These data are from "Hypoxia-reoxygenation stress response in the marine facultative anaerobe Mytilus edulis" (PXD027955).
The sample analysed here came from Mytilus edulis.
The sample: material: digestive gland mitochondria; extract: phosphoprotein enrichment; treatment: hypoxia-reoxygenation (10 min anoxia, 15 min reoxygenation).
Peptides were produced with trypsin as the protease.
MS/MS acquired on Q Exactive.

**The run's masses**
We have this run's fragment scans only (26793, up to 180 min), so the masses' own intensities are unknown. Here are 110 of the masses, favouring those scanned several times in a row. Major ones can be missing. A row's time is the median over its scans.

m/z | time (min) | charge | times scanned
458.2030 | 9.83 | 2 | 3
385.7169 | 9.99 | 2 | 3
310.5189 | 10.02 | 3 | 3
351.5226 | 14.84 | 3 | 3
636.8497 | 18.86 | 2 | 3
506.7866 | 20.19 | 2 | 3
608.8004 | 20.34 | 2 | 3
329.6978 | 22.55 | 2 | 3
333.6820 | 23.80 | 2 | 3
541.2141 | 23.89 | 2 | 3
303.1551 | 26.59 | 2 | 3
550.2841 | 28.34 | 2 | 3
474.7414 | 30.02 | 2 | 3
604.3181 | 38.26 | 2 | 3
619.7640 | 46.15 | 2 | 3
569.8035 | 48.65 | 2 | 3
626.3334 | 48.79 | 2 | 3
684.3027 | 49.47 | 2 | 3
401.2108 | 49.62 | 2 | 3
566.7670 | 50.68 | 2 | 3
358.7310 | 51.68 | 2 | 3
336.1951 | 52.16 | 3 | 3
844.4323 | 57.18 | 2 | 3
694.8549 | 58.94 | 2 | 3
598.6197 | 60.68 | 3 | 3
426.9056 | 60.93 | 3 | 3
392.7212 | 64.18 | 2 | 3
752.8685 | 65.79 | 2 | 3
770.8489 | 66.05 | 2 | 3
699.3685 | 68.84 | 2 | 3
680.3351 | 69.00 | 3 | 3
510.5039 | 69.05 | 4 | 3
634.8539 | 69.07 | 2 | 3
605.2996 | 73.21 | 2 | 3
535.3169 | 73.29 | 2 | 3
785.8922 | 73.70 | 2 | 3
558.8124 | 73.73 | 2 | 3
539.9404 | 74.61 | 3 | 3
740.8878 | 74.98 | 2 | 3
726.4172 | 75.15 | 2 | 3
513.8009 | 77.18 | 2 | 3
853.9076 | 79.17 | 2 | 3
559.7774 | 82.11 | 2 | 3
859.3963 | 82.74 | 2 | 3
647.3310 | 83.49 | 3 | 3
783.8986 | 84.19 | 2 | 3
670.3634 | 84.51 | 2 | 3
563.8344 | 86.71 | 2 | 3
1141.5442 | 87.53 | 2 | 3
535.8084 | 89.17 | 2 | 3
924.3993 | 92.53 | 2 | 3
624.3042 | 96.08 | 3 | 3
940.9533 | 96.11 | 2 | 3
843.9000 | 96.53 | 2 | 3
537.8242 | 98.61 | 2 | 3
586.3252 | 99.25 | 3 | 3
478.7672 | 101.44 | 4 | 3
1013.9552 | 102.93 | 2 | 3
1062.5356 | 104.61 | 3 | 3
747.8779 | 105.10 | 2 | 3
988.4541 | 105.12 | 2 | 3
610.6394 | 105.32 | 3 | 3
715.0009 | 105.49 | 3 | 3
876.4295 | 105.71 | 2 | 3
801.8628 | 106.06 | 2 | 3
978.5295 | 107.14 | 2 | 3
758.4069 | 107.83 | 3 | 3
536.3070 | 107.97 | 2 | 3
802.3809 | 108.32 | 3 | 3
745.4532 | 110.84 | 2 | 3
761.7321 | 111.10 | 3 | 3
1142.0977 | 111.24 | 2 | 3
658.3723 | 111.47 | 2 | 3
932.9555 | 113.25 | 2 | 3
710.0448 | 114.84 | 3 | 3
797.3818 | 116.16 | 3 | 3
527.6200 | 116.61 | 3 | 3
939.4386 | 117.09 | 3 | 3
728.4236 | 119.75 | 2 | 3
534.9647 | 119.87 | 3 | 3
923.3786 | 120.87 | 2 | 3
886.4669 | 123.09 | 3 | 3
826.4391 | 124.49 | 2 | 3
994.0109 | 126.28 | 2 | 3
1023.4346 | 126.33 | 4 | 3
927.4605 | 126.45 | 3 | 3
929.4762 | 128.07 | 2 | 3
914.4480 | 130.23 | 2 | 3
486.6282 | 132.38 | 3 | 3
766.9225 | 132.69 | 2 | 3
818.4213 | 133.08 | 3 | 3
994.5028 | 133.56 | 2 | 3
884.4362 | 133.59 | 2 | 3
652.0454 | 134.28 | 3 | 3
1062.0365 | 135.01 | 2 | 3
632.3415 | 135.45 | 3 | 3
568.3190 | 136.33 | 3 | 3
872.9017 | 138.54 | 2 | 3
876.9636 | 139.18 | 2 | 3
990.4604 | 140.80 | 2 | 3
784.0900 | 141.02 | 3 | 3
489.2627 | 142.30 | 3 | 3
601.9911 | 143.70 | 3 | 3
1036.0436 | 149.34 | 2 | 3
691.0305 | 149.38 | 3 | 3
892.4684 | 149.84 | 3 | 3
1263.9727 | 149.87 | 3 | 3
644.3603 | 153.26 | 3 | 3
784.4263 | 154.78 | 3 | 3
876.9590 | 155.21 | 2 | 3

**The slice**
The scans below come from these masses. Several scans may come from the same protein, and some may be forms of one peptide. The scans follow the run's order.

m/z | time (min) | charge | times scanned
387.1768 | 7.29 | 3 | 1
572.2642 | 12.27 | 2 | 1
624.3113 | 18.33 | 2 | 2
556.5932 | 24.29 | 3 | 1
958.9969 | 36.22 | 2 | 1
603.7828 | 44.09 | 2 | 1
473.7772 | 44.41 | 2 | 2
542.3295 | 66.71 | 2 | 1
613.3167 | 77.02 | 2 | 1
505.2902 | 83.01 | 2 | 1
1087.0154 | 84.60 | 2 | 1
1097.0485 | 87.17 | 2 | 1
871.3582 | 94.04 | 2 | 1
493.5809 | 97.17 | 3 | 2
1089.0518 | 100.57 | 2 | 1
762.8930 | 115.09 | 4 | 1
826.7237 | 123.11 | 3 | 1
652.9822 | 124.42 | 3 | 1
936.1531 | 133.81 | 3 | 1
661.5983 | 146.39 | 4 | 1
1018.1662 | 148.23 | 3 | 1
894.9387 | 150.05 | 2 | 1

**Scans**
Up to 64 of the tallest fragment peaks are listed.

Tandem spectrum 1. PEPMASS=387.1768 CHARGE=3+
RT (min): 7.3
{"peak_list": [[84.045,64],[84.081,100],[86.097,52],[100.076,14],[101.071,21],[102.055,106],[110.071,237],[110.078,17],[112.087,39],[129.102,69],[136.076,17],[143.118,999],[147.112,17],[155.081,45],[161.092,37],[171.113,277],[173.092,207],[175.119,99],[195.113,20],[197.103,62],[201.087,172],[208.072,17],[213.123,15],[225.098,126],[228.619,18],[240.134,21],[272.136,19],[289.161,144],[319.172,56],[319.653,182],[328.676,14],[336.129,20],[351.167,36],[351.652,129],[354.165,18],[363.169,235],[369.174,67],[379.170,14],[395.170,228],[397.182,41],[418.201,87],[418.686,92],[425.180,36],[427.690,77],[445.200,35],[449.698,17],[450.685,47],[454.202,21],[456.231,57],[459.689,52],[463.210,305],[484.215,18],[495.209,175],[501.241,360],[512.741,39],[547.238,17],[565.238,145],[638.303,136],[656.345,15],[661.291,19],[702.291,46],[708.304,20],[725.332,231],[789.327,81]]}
Likeliest peptide: AVAESHM(+15.99)ENR (confidence 99%)
Assignments:
- 84.045: imm(E-H2O)
- 102.055: imm(E)
- 110.071: imm(H)
- 112.087: imm(R-NH3)
- 143.118: a2
- 171.113: b2
- 173.092: internal AE-CO
- 175.119: y1
- 197.103: internal SH-CO
- 201.087: internal AE
- 225.098: internal SH
- 272.136: y2-NH3
- 289.161: y2
- 319.653: y5-CH4SO(2+)
- 351.652: y5(2+)
- 363.169: y6-CH4SO(2+)
- 395.170: y6(2+)
- 418.201: y3
- 425.180: internal AESH
- 427.690: y7-CH4SO(2+)
- 450.685: y7-H2O(2+)
- 459.689: y7(2+)
- 463.210: y8-CH4SO(2+)
- 495.209: y8(2+)
- 501.241: y4-CH4SO
- 565.238: y4
- 638.303: y5-CH4SO
- 702.291: y5
- 725.332: y6-CH4SO
- 789.327: y6

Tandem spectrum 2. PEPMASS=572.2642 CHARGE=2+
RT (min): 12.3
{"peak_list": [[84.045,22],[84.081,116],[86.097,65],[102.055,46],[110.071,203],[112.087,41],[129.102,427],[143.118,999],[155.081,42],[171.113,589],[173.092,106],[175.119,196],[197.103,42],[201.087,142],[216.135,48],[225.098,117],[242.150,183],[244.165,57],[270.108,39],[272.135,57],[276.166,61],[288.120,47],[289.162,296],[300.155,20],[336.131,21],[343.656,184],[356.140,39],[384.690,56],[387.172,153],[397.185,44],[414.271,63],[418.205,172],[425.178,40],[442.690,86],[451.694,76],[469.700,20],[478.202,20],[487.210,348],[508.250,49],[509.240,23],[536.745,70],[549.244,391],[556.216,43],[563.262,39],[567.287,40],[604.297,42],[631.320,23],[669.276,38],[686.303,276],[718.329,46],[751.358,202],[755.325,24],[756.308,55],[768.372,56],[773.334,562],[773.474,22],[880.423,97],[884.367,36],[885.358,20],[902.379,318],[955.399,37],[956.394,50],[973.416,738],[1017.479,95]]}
Compared with scan 1, this peptide measures about 15.99 Da lighter. The peaks in common include scan 1's b2, y1, y2 and y3. Moved by the same mass, divided by the ion's charge: that scan's y4 to 549.244, y5 to 686.303, y5(2+) to 343.656, y6 to 773.334, y6(2+) to 387.172.
Likeliest peptide: AVAESHMENR (confidence 99%)
Assignments:
- 84.045: imm(E-H2O)
- 102.055: imm(E)
- 110.071: imm(H)
- 112.087: imm(R-NH3)
- 143.118: a2
- 171.113: b2
- 173.092: internal AE-CO
- 175.119: y1
- 197.103: internal SH-CO
- 201.087: internal AE
- 225.098: internal SH
- 242.150: b3
- 270.108: internal AES-H2O
- 272.135: y2-NH3
- 288.120: internal AES
- 289.162: y2
- 300.155: internal VAE
- 343.656: y5(2+)
- 356.140: internal SHM
- 387.172: y6(2+)
- 418.205: y3
- 425.178: internal AESH
- 442.690: y7-H2O(2+)
- 451.694: y7(2+)
- 478.202: y8-H2O(2+)
- 487.210: y8(2+)
- 536.745: y9(2+)
- 549.244: y4
- 563.262: p-H2O(2+)
- 669.276: y5-NH3
- 686.303: y5
- 755.325: y6-H2O
- 756.308: y6-NH3
- 773.334: y6
- 884.367: y7-H2O
- 885.358: y7-NH3
- 902.379: y7
- 955.399: y8-H2O
- 956.394: y8-NH3
- 973.416: y8

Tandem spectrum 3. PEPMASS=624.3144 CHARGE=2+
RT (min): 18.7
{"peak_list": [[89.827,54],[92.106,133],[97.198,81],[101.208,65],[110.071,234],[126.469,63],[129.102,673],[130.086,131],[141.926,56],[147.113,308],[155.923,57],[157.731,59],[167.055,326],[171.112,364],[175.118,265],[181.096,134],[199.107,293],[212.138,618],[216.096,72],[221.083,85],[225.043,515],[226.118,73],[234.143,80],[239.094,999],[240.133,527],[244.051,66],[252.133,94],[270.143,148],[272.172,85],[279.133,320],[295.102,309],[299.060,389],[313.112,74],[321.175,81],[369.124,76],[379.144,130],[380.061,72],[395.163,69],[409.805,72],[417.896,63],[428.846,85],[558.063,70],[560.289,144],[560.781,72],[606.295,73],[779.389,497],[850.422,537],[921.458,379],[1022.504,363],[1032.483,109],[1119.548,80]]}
Likeliest peptide: GAPTAAGVNTSSSK (confidence 99%)
Assignments:
- 129.102: y1-H2O
- 130.086: y1-NH3
- 147.113: y1
- 226.118: b3
- 234.143: y2
- 252.133: internal APT-H2O
- 270.143: internal APT
- 321.175: y3
- 560.289: y12(2+)
- 779.389: y8
- 850.422: y9
- 921.458: y10
- 1022.504: y11
- 1119.548: y12

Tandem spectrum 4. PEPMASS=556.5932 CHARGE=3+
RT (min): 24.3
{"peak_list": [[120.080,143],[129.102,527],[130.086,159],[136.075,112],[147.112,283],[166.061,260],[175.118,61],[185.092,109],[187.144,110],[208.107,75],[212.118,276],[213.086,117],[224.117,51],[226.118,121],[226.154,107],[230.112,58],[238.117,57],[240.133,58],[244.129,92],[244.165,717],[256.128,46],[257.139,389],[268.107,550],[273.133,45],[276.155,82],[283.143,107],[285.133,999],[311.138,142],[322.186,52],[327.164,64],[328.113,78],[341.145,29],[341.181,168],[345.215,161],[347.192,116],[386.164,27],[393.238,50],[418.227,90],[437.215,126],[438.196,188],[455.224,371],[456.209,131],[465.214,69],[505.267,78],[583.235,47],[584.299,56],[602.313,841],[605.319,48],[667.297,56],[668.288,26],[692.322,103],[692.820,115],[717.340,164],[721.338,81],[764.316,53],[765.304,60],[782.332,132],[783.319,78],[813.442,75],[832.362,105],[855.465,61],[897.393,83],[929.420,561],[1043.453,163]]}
Likeliest peptide: FHPDKNPDDPSAAEK (confidence 99%)
Assignments:
- 120.080: imm(F)
- 129.102: y1-H2O
- 130.086: y1-NH3
- 147.112: y1
- 185.092: internal PS
- 213.086: internal PD
- 230.112: internal SAA
- 238.117: internal PSA-H2O
- 244.129: y5-H2O(2+)
- 256.128: internal PSA
- 257.139: a2
- 276.155: y2
- 285.133: b2
- 327.164: internal PSAA
- 328.113: internal PDD
- 341.181: internal PDK
- 347.192: y3
- 418.227: y4
- 455.224: internal PDKN
- 456.209: y9-H2O(2+)
- 465.214: y9(2+)
- 505.267: y5
- 583.235: internal PDDPSA
- 584.299: y6-H2O
- 602.313: y6
- 692.322: y13(2+)
- 692.820: y13(2+) M+1
- 717.340: y7
- 721.338: b6-H2O
- 832.362: y8
- 929.420: y9
- 1043.453: y10

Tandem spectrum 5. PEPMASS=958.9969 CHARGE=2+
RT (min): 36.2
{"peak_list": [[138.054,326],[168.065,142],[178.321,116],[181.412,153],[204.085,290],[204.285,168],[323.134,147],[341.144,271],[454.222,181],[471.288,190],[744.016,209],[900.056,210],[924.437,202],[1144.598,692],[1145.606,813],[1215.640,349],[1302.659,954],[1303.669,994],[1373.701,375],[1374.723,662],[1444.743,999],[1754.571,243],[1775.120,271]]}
Likeliest peptide: EAASIAASAGGTNSTRPQVK as its M+1 isotope (confidence 90%)
Assignments:
- 341.144: b4-H2O
- 454.222: b5-H2O
- 471.288: y4
- 1144.598: y11
- 1145.606: y11 M+1
- 1215.640: y12
- 1302.659: y13
- 1303.669: y13 M+1
- 1373.701: y14
- 1444.743: y15

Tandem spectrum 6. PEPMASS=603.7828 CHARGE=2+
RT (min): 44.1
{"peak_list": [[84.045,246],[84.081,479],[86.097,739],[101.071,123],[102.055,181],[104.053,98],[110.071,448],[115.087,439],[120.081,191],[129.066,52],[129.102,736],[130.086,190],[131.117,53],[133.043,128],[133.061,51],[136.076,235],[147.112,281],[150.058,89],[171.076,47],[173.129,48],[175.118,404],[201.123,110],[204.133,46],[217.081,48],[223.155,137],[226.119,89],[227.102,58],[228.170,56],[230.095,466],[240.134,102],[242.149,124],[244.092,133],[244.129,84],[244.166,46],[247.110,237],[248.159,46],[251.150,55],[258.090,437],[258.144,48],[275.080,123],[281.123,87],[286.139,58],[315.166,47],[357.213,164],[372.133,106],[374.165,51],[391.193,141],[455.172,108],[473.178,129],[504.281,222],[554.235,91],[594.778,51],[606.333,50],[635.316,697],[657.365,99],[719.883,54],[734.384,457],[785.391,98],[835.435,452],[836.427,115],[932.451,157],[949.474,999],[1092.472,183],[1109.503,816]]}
Likeliest peptide: PC(+57.02)NTVMLSER (confidence 99%)
Assignments:
- 84.045: imm(E-H2O)
- 86.097: imm(L/I)
- 102.055: imm(E)
- 104.053: imm(M)
- 133.043: imm(C(cam))
- 173.129: internal TV-CO
- 175.118: y1
- 201.123: internal TV
- 217.081: internal SE
- 230.095: a2
- 258.090: b2
- 275.080: internal C(+57.02)N
- 315.166: internal NTV
- 372.133: b3
- 374.165: y3-NH3
- 391.193: y3
- 455.172: b4-H2O
- 473.178: b4
- 504.281: y4
- 554.235: b5-H2O
- 594.778: p-H2O(2+)
- 635.316: y5
- 734.384: y6
- 835.435: y7
- 932.451: y8-NH3
- 949.474: y8
- 1092.472: y9-NH3
- 1109.503: y9

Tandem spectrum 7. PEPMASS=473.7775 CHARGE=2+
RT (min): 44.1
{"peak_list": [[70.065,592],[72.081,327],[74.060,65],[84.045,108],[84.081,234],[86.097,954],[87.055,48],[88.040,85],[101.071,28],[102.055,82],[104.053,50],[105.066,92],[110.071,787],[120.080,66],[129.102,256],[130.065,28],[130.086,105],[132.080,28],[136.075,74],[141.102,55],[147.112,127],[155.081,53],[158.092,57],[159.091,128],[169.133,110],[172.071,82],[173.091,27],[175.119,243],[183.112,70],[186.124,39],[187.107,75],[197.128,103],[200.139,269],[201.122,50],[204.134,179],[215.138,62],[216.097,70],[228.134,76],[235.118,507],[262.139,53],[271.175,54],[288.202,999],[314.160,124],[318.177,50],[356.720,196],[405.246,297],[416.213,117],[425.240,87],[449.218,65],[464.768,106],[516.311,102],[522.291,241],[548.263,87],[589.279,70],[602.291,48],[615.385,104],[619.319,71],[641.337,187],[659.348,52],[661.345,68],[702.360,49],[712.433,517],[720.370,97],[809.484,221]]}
Likeliest peptide: HPPVIDLR (confidence 99%)
Assignments:
- 70.065: imm(P)
- 72.081: imm(V)
- 86.097: imm(L/I)
- 88.040: imm(D)
- 110.071: imm(H)
- 158.092: y1-NH3
- 169.133: internal PV-CO
- 175.119: y1
- 197.128: internal PV
- 235.118: b2
- 271.175: y2-NH3
- 288.202: y2
- 314.160: b3-H2O
- 356.720: y6(2+)
- 405.246: y7(2+)
- 425.240: internal PVID
- 464.768: p-H2O(2+)
- 516.311: y4
- 522.291: internal PPVID
- 615.385: y5
- 641.337: b6-H2O
- 659.348: b6
- 712.433: y6
- 809.484: y7

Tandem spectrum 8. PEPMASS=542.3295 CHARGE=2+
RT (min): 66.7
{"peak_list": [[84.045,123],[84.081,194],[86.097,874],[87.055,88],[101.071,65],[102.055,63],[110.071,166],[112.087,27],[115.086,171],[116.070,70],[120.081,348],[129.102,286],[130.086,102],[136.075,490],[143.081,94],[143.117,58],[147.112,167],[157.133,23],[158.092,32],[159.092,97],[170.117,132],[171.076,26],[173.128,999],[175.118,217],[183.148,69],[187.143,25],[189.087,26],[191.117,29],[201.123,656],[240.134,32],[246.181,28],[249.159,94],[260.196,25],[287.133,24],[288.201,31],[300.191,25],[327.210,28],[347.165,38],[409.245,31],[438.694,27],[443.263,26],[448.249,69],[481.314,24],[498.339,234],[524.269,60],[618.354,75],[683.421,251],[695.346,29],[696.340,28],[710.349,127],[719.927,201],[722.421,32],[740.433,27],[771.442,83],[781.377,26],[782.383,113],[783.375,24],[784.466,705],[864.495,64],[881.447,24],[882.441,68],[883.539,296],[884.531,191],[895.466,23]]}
Likeliest peptide: SLVTGQPILR (confidence 99%)
Assignments:
- 84.045: imm(Q-NH3)
- 86.097: imm(L/I)
- 101.071: imm(Q)
- 112.087: imm(R-NH3)
- 158.092: y1-NH3
- 173.128: a2
- 175.118: y1
- 201.123: b2
- 287.133: internal TGQ
- 288.201: y2
- 300.191: b3
- 481.314: y4-NH3
- 498.339: y4
- 683.421: y6
- 784.466: y7
- 883.539: y8

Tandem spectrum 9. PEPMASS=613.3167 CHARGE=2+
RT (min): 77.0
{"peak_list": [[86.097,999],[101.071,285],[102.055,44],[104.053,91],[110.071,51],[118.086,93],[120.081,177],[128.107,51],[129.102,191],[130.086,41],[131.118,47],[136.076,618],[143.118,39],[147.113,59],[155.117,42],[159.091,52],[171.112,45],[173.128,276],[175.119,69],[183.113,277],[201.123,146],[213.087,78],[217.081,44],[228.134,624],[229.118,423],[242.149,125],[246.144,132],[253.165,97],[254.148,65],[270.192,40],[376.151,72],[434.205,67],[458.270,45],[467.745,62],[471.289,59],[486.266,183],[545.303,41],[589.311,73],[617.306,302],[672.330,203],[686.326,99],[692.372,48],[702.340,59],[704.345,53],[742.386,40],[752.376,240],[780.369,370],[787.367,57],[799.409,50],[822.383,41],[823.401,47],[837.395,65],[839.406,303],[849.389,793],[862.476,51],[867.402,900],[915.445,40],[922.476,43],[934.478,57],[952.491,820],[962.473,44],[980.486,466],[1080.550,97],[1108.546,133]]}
Likeliest peptide: LRSEMYSLQV (confidence 99%)
Assignments:
- 86.097: imm(L/I)
- 101.071: imm(Q)
- 102.055: imm(E)
- 104.053: imm(M)
- 118.086: y1
- 136.076: imm(Y)
- 173.128: internal SL-CO
- 183.113: internal SL-H2O
- 201.123: internal SL
- 217.081: internal SE
- 228.134: y2-H2O
- 229.118: y2-NH3
- 242.149: internal LQ
- 246.144: y2
- 253.165: b2-NH3
- 270.192: b2
- 434.205: b7(2+)
- 458.270: a4
- 486.266: b4
- 589.311: a5
- 617.306: b5
- 752.376: a6
- 780.369: b6
- 839.406: a7
- 849.389: b7-H2O
- 867.402: b7
- 952.491: a8
- 962.473: b8-H2O
- 980.486: b8
- 1080.550: a9
- 1108.546: b9

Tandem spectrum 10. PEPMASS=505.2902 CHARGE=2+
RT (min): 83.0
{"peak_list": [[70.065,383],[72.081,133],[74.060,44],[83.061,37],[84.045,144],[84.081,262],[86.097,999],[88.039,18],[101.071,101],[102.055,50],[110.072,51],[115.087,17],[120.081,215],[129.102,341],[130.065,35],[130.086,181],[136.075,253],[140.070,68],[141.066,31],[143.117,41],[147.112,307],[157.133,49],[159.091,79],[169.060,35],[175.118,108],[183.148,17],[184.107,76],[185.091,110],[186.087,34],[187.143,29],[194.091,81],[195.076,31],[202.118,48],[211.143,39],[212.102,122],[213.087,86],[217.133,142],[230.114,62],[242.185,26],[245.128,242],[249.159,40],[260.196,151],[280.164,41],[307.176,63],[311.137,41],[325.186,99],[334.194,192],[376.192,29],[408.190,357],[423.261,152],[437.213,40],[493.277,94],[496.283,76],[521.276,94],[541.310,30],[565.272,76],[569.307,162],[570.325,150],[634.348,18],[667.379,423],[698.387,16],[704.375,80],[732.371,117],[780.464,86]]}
Likeliest peptide: QTLPFYIK (confidence 99%)
Assignments:
- 70.065: imm(P)
- 74.060: imm(T)
- 84.045: imm(Q-NH3)
- 84.081: imm(K-NH3)
- 86.097: imm(L/I)
- 101.071: a1
- 120.081: imm(F)
- 129.102: y1-H2O
- 130.086: y1-NH3
- 136.075: imm(Y)
- 147.112: y1
- 183.148: internal LP-CO
- 202.118: a2
- 211.143: internal LP
- 212.102: b2-H2O
- 213.087: b2-NH3
- 217.133: internal PF-CO
- 230.114: b2
- 242.185: y2-H2O
- 245.128: internal PF
- 260.196: y2
- 311.137: internal FY
- 325.186: b3-H2O
- 334.194: y5(2+)
- 408.190: internal PFY
- 423.261: y3
- 496.283: p-H2O(2+)
- 521.276: internal LPFY
- 569.307: b5-H2O
- 570.325: y4
- 667.379: y5
- 732.371: b6-H2O
- 780.464: y6

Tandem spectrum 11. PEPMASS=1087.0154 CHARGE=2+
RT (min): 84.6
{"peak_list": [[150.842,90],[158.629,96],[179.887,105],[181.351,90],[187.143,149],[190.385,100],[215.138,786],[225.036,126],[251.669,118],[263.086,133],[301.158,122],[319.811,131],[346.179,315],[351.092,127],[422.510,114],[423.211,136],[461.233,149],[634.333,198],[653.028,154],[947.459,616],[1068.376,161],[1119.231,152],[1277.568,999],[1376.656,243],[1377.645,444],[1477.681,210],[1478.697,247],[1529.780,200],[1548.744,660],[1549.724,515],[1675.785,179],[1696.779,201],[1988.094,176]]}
Likeliest peptide: not identified

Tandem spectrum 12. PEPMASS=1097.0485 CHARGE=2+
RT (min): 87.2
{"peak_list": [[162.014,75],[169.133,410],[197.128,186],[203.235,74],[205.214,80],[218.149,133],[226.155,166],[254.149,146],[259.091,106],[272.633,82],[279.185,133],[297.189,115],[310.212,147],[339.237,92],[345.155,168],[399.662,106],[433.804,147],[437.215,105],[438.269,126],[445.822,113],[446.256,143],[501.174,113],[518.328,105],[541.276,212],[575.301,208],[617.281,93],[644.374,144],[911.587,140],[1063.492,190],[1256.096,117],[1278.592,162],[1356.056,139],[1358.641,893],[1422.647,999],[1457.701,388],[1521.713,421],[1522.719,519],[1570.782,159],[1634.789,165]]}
Likeliest peptide: SFAGPVLVGSSQGGM(+15.99)NIEEVAK (confidence 90%)
Assignments:
- 218.149: y2
- 254.149: internal GPV
- 310.212: internal PVL
- 345.155: b4-H2O
- 446.256: y4
- 541.276: b6-H2O
- 575.301: y5
- 1278.592: y12
- 1358.641: y14-CH4SO
- 1422.647: y14
- 1521.713: y15
- 1522.719: y15 M+1
- 1634.789: y16

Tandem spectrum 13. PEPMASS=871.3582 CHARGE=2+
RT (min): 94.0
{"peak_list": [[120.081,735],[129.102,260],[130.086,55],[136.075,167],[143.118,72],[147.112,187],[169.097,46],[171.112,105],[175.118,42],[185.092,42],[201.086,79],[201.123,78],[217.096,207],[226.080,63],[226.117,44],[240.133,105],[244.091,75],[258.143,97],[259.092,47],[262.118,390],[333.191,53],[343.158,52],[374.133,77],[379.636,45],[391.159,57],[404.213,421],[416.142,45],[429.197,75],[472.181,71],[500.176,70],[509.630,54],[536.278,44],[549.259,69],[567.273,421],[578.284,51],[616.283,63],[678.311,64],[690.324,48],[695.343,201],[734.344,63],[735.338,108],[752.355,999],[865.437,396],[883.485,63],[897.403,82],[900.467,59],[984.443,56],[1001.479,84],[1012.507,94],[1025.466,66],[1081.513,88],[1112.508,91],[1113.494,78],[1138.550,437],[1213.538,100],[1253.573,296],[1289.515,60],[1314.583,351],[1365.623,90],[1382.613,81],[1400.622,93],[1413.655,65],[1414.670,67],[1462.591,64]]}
Likeliest peptide: not identified

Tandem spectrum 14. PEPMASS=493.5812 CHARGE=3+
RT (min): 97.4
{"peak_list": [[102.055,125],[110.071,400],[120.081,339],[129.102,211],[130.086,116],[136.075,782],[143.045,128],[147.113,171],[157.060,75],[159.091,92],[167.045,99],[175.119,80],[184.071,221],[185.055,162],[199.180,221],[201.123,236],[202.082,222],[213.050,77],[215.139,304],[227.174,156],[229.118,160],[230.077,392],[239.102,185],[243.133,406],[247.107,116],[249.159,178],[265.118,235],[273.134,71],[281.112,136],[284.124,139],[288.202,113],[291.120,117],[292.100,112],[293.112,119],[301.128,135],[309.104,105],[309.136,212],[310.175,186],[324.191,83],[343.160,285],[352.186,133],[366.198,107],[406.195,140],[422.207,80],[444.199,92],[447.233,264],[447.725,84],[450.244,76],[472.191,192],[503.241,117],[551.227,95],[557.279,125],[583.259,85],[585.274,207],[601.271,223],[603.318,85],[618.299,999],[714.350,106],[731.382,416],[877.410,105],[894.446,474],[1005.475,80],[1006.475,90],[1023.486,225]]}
Likeliest peptide: NDLLEYIGNHYK (confidence 99%)
Assignments:
- 102.055: imm(E)
- 110.071: imm(H)
- 129.102: y1-H2O
- 130.086: y1-NH3
- 136.075: imm(Y)
- 147.113: y1
- 199.180: internal LL-CO
- 201.123: internal DL-CO
- 202.082: a2
- 213.050: b2-NH3
- 215.139: internal LE-CO
- 227.174: internal LL
- 229.118: internal DL
- 230.077: b2
- 243.133: internal LE
- 265.118: internal EY-CO
- 273.134: internal HY-CO
- 293.112: internal EY
- 301.128: internal HY
- 310.175: y2
- 343.160: b3
- 366.198: y6(2+)
- 406.195: internal LEY
- 447.233: y3
- 447.725: y7(2+)
- 472.191: internal GNHY
- 503.241: y8-H2O(2+)
- 601.271: y5-NH3
- 618.299: y5
- 714.350: y6-NH3
- 731.382: y6
- 894.446: y7
- 1005.475: y8-H2O
- 1006.475: y8-H2O M+1
- 1023.486: y8

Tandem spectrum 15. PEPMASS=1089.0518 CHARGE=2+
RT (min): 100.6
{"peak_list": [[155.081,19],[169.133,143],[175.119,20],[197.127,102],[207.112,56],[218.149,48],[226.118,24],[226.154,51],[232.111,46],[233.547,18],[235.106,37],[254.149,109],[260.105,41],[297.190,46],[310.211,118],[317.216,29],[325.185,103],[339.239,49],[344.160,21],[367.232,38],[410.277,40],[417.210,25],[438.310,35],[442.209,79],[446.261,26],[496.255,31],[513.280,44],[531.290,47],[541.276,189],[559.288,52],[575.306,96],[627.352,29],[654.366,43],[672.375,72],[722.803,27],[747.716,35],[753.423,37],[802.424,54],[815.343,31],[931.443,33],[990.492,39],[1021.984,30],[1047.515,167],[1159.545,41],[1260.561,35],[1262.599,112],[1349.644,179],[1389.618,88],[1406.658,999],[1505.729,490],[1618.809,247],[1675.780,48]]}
Compared with scan 12, the neutral mass is about 15.99 Da lighter. The peaks in common include scan 12's y2, y4 and y5. Shifted by that mass: that scan's y12 to 1262.599, y14 to 1406.658, y15 to 1505.729, y16 to 1618.809.
Likeliest peptide: SFAGPVLVGSSQGGMNIEEVAK (confidence 99%)
Assignments:
- 155.081: internal GP
- 169.133: internal PV-CO
- 197.127: internal PV
- 207.112: a2
- 218.149: y2
- 226.118: internal AGP
- 235.106: b2
- 254.149: internal GPV
- 310.211: internal PVL
- 317.216: y3
- 325.185: internal AGPV
- 367.232: internal GPVL
- 442.209: b5-H2O
- 446.261: y4
- 531.290: a6
- 541.276: b6-H2O
- 559.288: b6
- 575.306: y5
- 654.366: b7-H2O
- 672.375: b7
- 753.423: b8-H2O
- 802.424: y7
- 990.492: y9
- 1047.515: y10
- 1262.599: y12
- 1349.644: y13
- 1389.618: y14-NH3
- 1406.658: y14
- 1505.729: y15
- 1618.809: y16

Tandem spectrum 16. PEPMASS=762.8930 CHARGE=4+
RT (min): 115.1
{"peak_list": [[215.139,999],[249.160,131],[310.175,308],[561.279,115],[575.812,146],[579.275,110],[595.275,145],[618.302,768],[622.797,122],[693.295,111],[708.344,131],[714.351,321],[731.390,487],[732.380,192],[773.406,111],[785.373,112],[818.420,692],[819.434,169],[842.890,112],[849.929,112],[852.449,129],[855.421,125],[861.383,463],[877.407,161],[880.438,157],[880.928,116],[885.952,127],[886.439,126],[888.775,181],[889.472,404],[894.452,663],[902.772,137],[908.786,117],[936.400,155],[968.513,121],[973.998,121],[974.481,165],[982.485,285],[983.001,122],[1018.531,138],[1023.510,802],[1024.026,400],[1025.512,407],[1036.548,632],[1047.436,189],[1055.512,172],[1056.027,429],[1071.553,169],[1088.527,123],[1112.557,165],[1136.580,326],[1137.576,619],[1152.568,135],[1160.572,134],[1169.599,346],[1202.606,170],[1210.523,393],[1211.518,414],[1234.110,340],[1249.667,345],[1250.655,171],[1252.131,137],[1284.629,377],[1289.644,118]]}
Relative to scan 14, this peptide measures about 1569.82 Da heavier. Recurring here: that scan's y2, y5, y6 and y7.
Likeliest peptide: TILGPTENIM(+15.99)TINRNDLLEYIGNHYK (confidence 90%)
Assignments:
- 215.139: b2
- 310.175: y2
- 561.279: y4
- 618.302: y5
- 714.351: y6-NH3
- 731.390: y6
- 877.407: y7-NH3
- 888.775: y22(3+)
- 894.452: y7
- 1023.510: y8
- 1055.512: y17(2+)
- 1136.580: y9
- 1160.572: y19-NH3(2+)
- 1169.599: b11-H2O
- 1249.667: y10

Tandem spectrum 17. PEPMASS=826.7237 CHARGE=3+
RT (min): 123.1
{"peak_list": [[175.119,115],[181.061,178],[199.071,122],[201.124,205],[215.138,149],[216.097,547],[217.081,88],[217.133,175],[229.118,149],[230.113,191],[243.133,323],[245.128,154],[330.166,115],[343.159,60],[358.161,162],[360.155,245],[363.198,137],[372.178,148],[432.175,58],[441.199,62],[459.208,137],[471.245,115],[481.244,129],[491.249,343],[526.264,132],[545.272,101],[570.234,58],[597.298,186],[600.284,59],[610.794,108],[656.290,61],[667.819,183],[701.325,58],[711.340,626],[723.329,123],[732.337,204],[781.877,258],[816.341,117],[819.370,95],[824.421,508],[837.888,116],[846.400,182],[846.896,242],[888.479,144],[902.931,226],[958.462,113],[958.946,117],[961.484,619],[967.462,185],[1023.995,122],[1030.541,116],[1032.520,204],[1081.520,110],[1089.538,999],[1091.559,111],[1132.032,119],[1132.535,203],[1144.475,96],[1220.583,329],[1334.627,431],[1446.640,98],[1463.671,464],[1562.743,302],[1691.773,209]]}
Likeliest peptide: SQTDLELEVENMGAHLNAYTSR (confidence 99%)
Assignments:
- 175.119: y1
- 199.071: b2-NH3
- 201.124: internal DL-CO
- 215.138: internal LE-CO
- 216.097: b2
- 217.081: internal TD
- 229.118: internal DL
- 230.113: internal QT
- 243.133: internal LE
- 245.128: y2-NH3
- 330.166: internal TDL
- 343.159: internal VEN
- 358.161: internal DLE
- 363.198: y3
- 372.178: internal ELE
- 432.175: b4
- 459.208: internal TDLE
- 471.245: internal DLEL
- 481.244: y8(2+)
- 526.264: y4
- 545.272: y10(2+)
- 597.298: y5
- 610.794: y11(2+)
- 656.290: b6-H2O
- 667.819: y12(2+)
- 711.340: y6
- 723.329: y13-H2O(2+)
- 732.337: y13(2+)
- 781.877: y14(2+)
- 819.370: b15-NH3(2+)
- 824.421: y7
- 837.888: y15-NH3(2+)
- 846.400: y15(2+)
- 846.896: y15(2+) M+1
- 902.931: y16(2+)
- 958.462: y17-H2O(2+)
- 958.946: y17-NH3(2+)
- 961.484: y8
- 967.462: y17(2+)
- 1023.995: y18(2+)
- 1032.520: y9
- 1081.520: y19(2+)
- 1089.538: y10
- 1132.032: y20(2+)
- 1132.535: y20(2+) M+1
- 1220.583: y11
- 1334.627: y12
- 1446.640: b13
- 1463.671: y13
- 1562.743: y14
- 1691.773: y15

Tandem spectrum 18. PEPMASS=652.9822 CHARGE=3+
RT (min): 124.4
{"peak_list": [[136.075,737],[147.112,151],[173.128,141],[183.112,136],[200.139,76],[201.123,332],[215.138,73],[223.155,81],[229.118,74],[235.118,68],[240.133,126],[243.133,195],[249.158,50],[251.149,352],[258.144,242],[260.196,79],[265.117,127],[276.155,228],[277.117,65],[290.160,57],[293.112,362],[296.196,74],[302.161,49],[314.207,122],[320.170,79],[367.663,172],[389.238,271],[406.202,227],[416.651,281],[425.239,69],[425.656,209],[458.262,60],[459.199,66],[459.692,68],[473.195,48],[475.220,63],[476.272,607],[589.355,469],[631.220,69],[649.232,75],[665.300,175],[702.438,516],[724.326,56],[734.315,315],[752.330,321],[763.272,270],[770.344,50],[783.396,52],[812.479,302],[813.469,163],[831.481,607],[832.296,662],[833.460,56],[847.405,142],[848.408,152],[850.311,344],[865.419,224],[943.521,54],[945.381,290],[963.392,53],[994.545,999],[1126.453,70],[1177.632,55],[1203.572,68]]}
Likeliest peptide: HLS(+79.97)SSGNSLYELLSLEK (confidence 50%); or HLSS(+79.97)SGNSLYELLSLEK (confidence 35%); or HLSSS(+79.97)GNSLYELLSLEK (confidence 10%)
The peaks do not settle the modification site.
Assignments, taking the likeliest candidate:
- 136.075: imm(Y)
- 147.112: y1
- 173.128: internal SL-CO
- 183.112: internal SL-H2O
- 201.123: internal SL
- 215.138: internal EL-CO
- 223.155: a2
- 243.133: internal EL
- 251.149: b2
- 258.144: y2-H2O
- 265.117: internal YE-CO
- 276.155: y2
- 293.112: internal YE
- 296.196: internal LLS-H2O
- 314.207: internal LLS
- 320.170: b3-H3PO4
- 389.238: y3
- 416.651: b8-H2O(2+)
- 425.656: b8(2+)
- 458.262: y4-H2O
- 473.195: b9-H2O(2+)
- 476.272: y4
- 589.355: y5
- 631.220: b6-H2O
- 649.232: b6
- 665.300: b7-H3PO4
- 702.438: y6
- 752.330: b8-H3PO4
- 763.272: b7
- 813.469: y7-H2O
- 831.481: y7
- 832.296: b8-H2O
- 850.311: b8
- 865.419: b9-H3PO4
- 945.381: b9-H2O
- 963.392: b9
- 994.545: y8
- 1126.453: b10
- 1177.632: y10-NH3

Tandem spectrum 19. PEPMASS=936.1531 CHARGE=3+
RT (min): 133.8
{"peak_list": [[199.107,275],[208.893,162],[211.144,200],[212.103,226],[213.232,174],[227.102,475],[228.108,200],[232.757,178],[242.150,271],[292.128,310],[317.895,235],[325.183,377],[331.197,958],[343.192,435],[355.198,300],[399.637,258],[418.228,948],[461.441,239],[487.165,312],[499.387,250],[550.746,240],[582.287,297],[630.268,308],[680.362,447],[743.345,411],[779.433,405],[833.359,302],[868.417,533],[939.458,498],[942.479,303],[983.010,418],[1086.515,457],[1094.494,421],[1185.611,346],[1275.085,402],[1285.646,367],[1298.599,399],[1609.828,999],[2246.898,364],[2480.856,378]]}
Likeliest peptide: TGLEDNIVPEKPEVVVFATYWSPSK as its M+1 isotope (confidence 90%)
Assignments:
- 331.197: y3
- 355.198: internal PEK
- 418.228: y4
- 630.268: b6
- 680.362: internal PEKPEV
- 743.345: b7
- 868.417: y7
- 939.458: y8
- 1086.515: y9
- 1185.611: y10
- 1609.828: y14

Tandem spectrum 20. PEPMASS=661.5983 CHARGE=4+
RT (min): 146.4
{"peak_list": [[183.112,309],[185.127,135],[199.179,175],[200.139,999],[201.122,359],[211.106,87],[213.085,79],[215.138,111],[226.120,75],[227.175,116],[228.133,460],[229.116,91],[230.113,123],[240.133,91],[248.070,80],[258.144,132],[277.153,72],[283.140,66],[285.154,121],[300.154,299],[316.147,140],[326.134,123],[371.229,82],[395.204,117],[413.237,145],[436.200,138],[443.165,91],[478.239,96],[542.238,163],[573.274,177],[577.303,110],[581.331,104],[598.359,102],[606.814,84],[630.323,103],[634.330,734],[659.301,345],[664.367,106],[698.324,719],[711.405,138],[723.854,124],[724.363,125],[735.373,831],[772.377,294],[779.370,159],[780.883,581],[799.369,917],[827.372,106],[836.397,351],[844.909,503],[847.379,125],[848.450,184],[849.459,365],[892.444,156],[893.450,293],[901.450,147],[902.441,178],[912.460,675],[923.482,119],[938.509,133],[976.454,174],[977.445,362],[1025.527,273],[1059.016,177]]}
Likeliest peptide: AIDILSDILQNSTLGEQEIERER as its M+1 isotope (confidence 90%)
Assignments:
- 185.127: b2
- 300.154: b3
- 316.147: internal LSD
- 413.237: b4
- 573.274: y9(2+)
- 723.854: y12(2+)
- 772.377: y13-NH3(2+)
- 780.883: y13(2+)
- 836.397: y14-NH3(2+)
- 844.909: y14(2+)
- 892.444: y15-H2O(2+)
- 901.450: y15(2+)
- 1059.016: y18(2+)

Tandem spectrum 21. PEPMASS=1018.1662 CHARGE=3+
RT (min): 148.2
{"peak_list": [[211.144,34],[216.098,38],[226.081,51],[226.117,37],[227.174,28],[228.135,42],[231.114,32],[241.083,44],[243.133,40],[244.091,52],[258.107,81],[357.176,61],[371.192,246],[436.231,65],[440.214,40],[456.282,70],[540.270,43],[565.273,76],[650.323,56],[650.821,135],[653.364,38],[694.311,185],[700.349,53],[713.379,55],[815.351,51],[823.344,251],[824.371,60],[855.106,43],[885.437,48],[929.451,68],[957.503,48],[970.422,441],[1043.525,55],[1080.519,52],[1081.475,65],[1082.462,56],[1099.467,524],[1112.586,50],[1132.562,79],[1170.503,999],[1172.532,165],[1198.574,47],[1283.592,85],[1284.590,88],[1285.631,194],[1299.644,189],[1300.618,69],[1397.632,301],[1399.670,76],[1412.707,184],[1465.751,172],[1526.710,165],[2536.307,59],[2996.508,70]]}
Likeliest peptide: LAADISELENKDLLENIAEFEEENFR as its M+1 isotope (confidence 99%)
Assignments:
- 216.098: internal EN-CO
- 226.081: internal EN-H2O
- 227.174: internal LL
- 228.135: internal NI
- 243.133: internal EL
- 244.091: internal EN
- 258.107: internal AAD
- 357.176: internal LEN
- 371.192: b4
- 436.231: y3
- 565.273: y4
- 650.323: b12(2+)
- 650.821: b12(2+) M+1
- 694.311: y5
- 700.349: b7
- 823.344: y6
- 970.422: y7
- 1099.467: y8
- 1170.503: y9
- 1283.592: y10
- 1284.590: y21(2+)
- 1299.644: b12
- 1397.632: y11
- 1412.707: b13

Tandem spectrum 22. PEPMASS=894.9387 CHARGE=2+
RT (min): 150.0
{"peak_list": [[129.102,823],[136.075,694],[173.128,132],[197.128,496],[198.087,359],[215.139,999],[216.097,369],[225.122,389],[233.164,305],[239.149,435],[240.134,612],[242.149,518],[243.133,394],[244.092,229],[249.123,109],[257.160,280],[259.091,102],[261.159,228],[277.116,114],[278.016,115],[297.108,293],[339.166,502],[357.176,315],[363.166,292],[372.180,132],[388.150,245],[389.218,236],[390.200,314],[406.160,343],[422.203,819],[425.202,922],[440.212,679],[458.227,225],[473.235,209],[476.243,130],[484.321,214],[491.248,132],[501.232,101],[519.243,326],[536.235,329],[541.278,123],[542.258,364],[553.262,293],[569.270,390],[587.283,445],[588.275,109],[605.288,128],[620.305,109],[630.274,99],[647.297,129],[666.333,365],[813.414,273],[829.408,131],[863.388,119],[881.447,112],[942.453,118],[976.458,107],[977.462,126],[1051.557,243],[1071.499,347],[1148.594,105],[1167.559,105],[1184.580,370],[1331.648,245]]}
Likeliest peptide: no reliable match

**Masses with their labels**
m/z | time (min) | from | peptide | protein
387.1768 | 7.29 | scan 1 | AVAESHM(+15.99)ENR | Protein-serine/threonine kinase (A0A8S3US23)
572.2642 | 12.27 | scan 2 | AVAESHMENR | Protein-serine/threonine kinase (A0A8S3US23)
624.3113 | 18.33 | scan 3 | GAPTAAGVNTSSSK | Androglobin (A0A8S3S486)
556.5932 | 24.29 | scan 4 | FHPDKNPDDPSAAEK | DNAJC5 (A0A8S3RV80)
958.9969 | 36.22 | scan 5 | EAASIAASAGGTNSTRPQVK as its M+1 isotope | Androglobin (A0A8S3S486)
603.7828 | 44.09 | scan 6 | PC(+57.02)NTVMLSER | LSC2 (A0A8S3T1M2)
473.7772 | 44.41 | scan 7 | HPPVIDLR | Protein-serine/threonine kinase (A0A8S3US23)
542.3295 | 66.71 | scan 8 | SLVTGQPILR | Androglobin (A0A8S3S486)
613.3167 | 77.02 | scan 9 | LRSEMYSLQV | PMPCB (A0A8S3U3K4)
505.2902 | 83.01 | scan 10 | QTLPFYIK | CAAX prenyl protease (A0A8S3TYI6)
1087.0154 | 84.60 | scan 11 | no label | -
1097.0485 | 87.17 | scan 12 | SFAGPVLVGSSQGGM(+15.99)NIEEVAK | LSC2 (A0A8S3T1M2)
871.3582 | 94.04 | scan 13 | no label | -
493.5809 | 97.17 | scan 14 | NDLLEYIGNHYK | PMPCB (A0A8S3U3K4)
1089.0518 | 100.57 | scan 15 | SFAGPVLVGSSQGGMNIEEVAK | LSC2 (A0A8S3T1M2)
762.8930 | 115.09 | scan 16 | TILGPTENIM(+15.99)TINRNDLLEYIGNHYK | PMPCB (A0A8S3U3K4)
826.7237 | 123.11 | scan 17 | SQTDLELEVENMGAHLNAYTSR | PMPCB (A0A8S3U3K4)
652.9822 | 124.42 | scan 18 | HLS(+79.97)SSGNSLYELLSLEK (site uncertain) | DNAJC5 (A0A8S3RV80)
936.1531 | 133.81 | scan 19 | TGLEDNIVPEKPEVVVFATYWSPSK as its M+1 isotope | Androglobin (A0A8S3S486)
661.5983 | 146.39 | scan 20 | AIDILSDILQNSTLGEQEIERER as its M+1 isotope | PMPCB (A0A8S3U3K4)
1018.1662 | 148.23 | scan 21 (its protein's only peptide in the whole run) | LAADISELENKDLLENIAEFEEENFR as its M+1 isotope | Leucine zipper transcription factor-like protein 1 (A0A8S3Q0U5) (rests on one peptide)
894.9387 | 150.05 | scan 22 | no label | -

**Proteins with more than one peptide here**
- Scans 1, 2 and 7: 2 peptides of Protein-serine/threonine kinase (MEDL_60338, A0A8S3US23). These scans cover residues 135-142 and 279-288 of its 308 residues.
- Scans 3, 5, 8 and 19: 4 peptides of Androglobin (MEDL_27869, A0A8S3S486). These scans cover residues 22-41, 440-464, 784-797 and 912-921 of its 1808 residues.
- Scans 4 and 18: 2 peptides of DNAJC5 (MEDL_24286, A0A8S3RV80). These scans cover residues 6-22 and 40-54 of its 213 residues.
- Scans 6, 12 and 15: 2 peptides of LSC2 (MEDL_37674, A0A8S3T1M2). These scans cover residues 140-149 and 165-186 of its 422 residues.
- Scans 9, 14, 16, 17 and 20: 5 peptides of PMPCB (MEDL_52818, A0A8S3U3K4). These scans cover residues 56-77, 140-162, 197-222 and 454-463 of its 463 residues.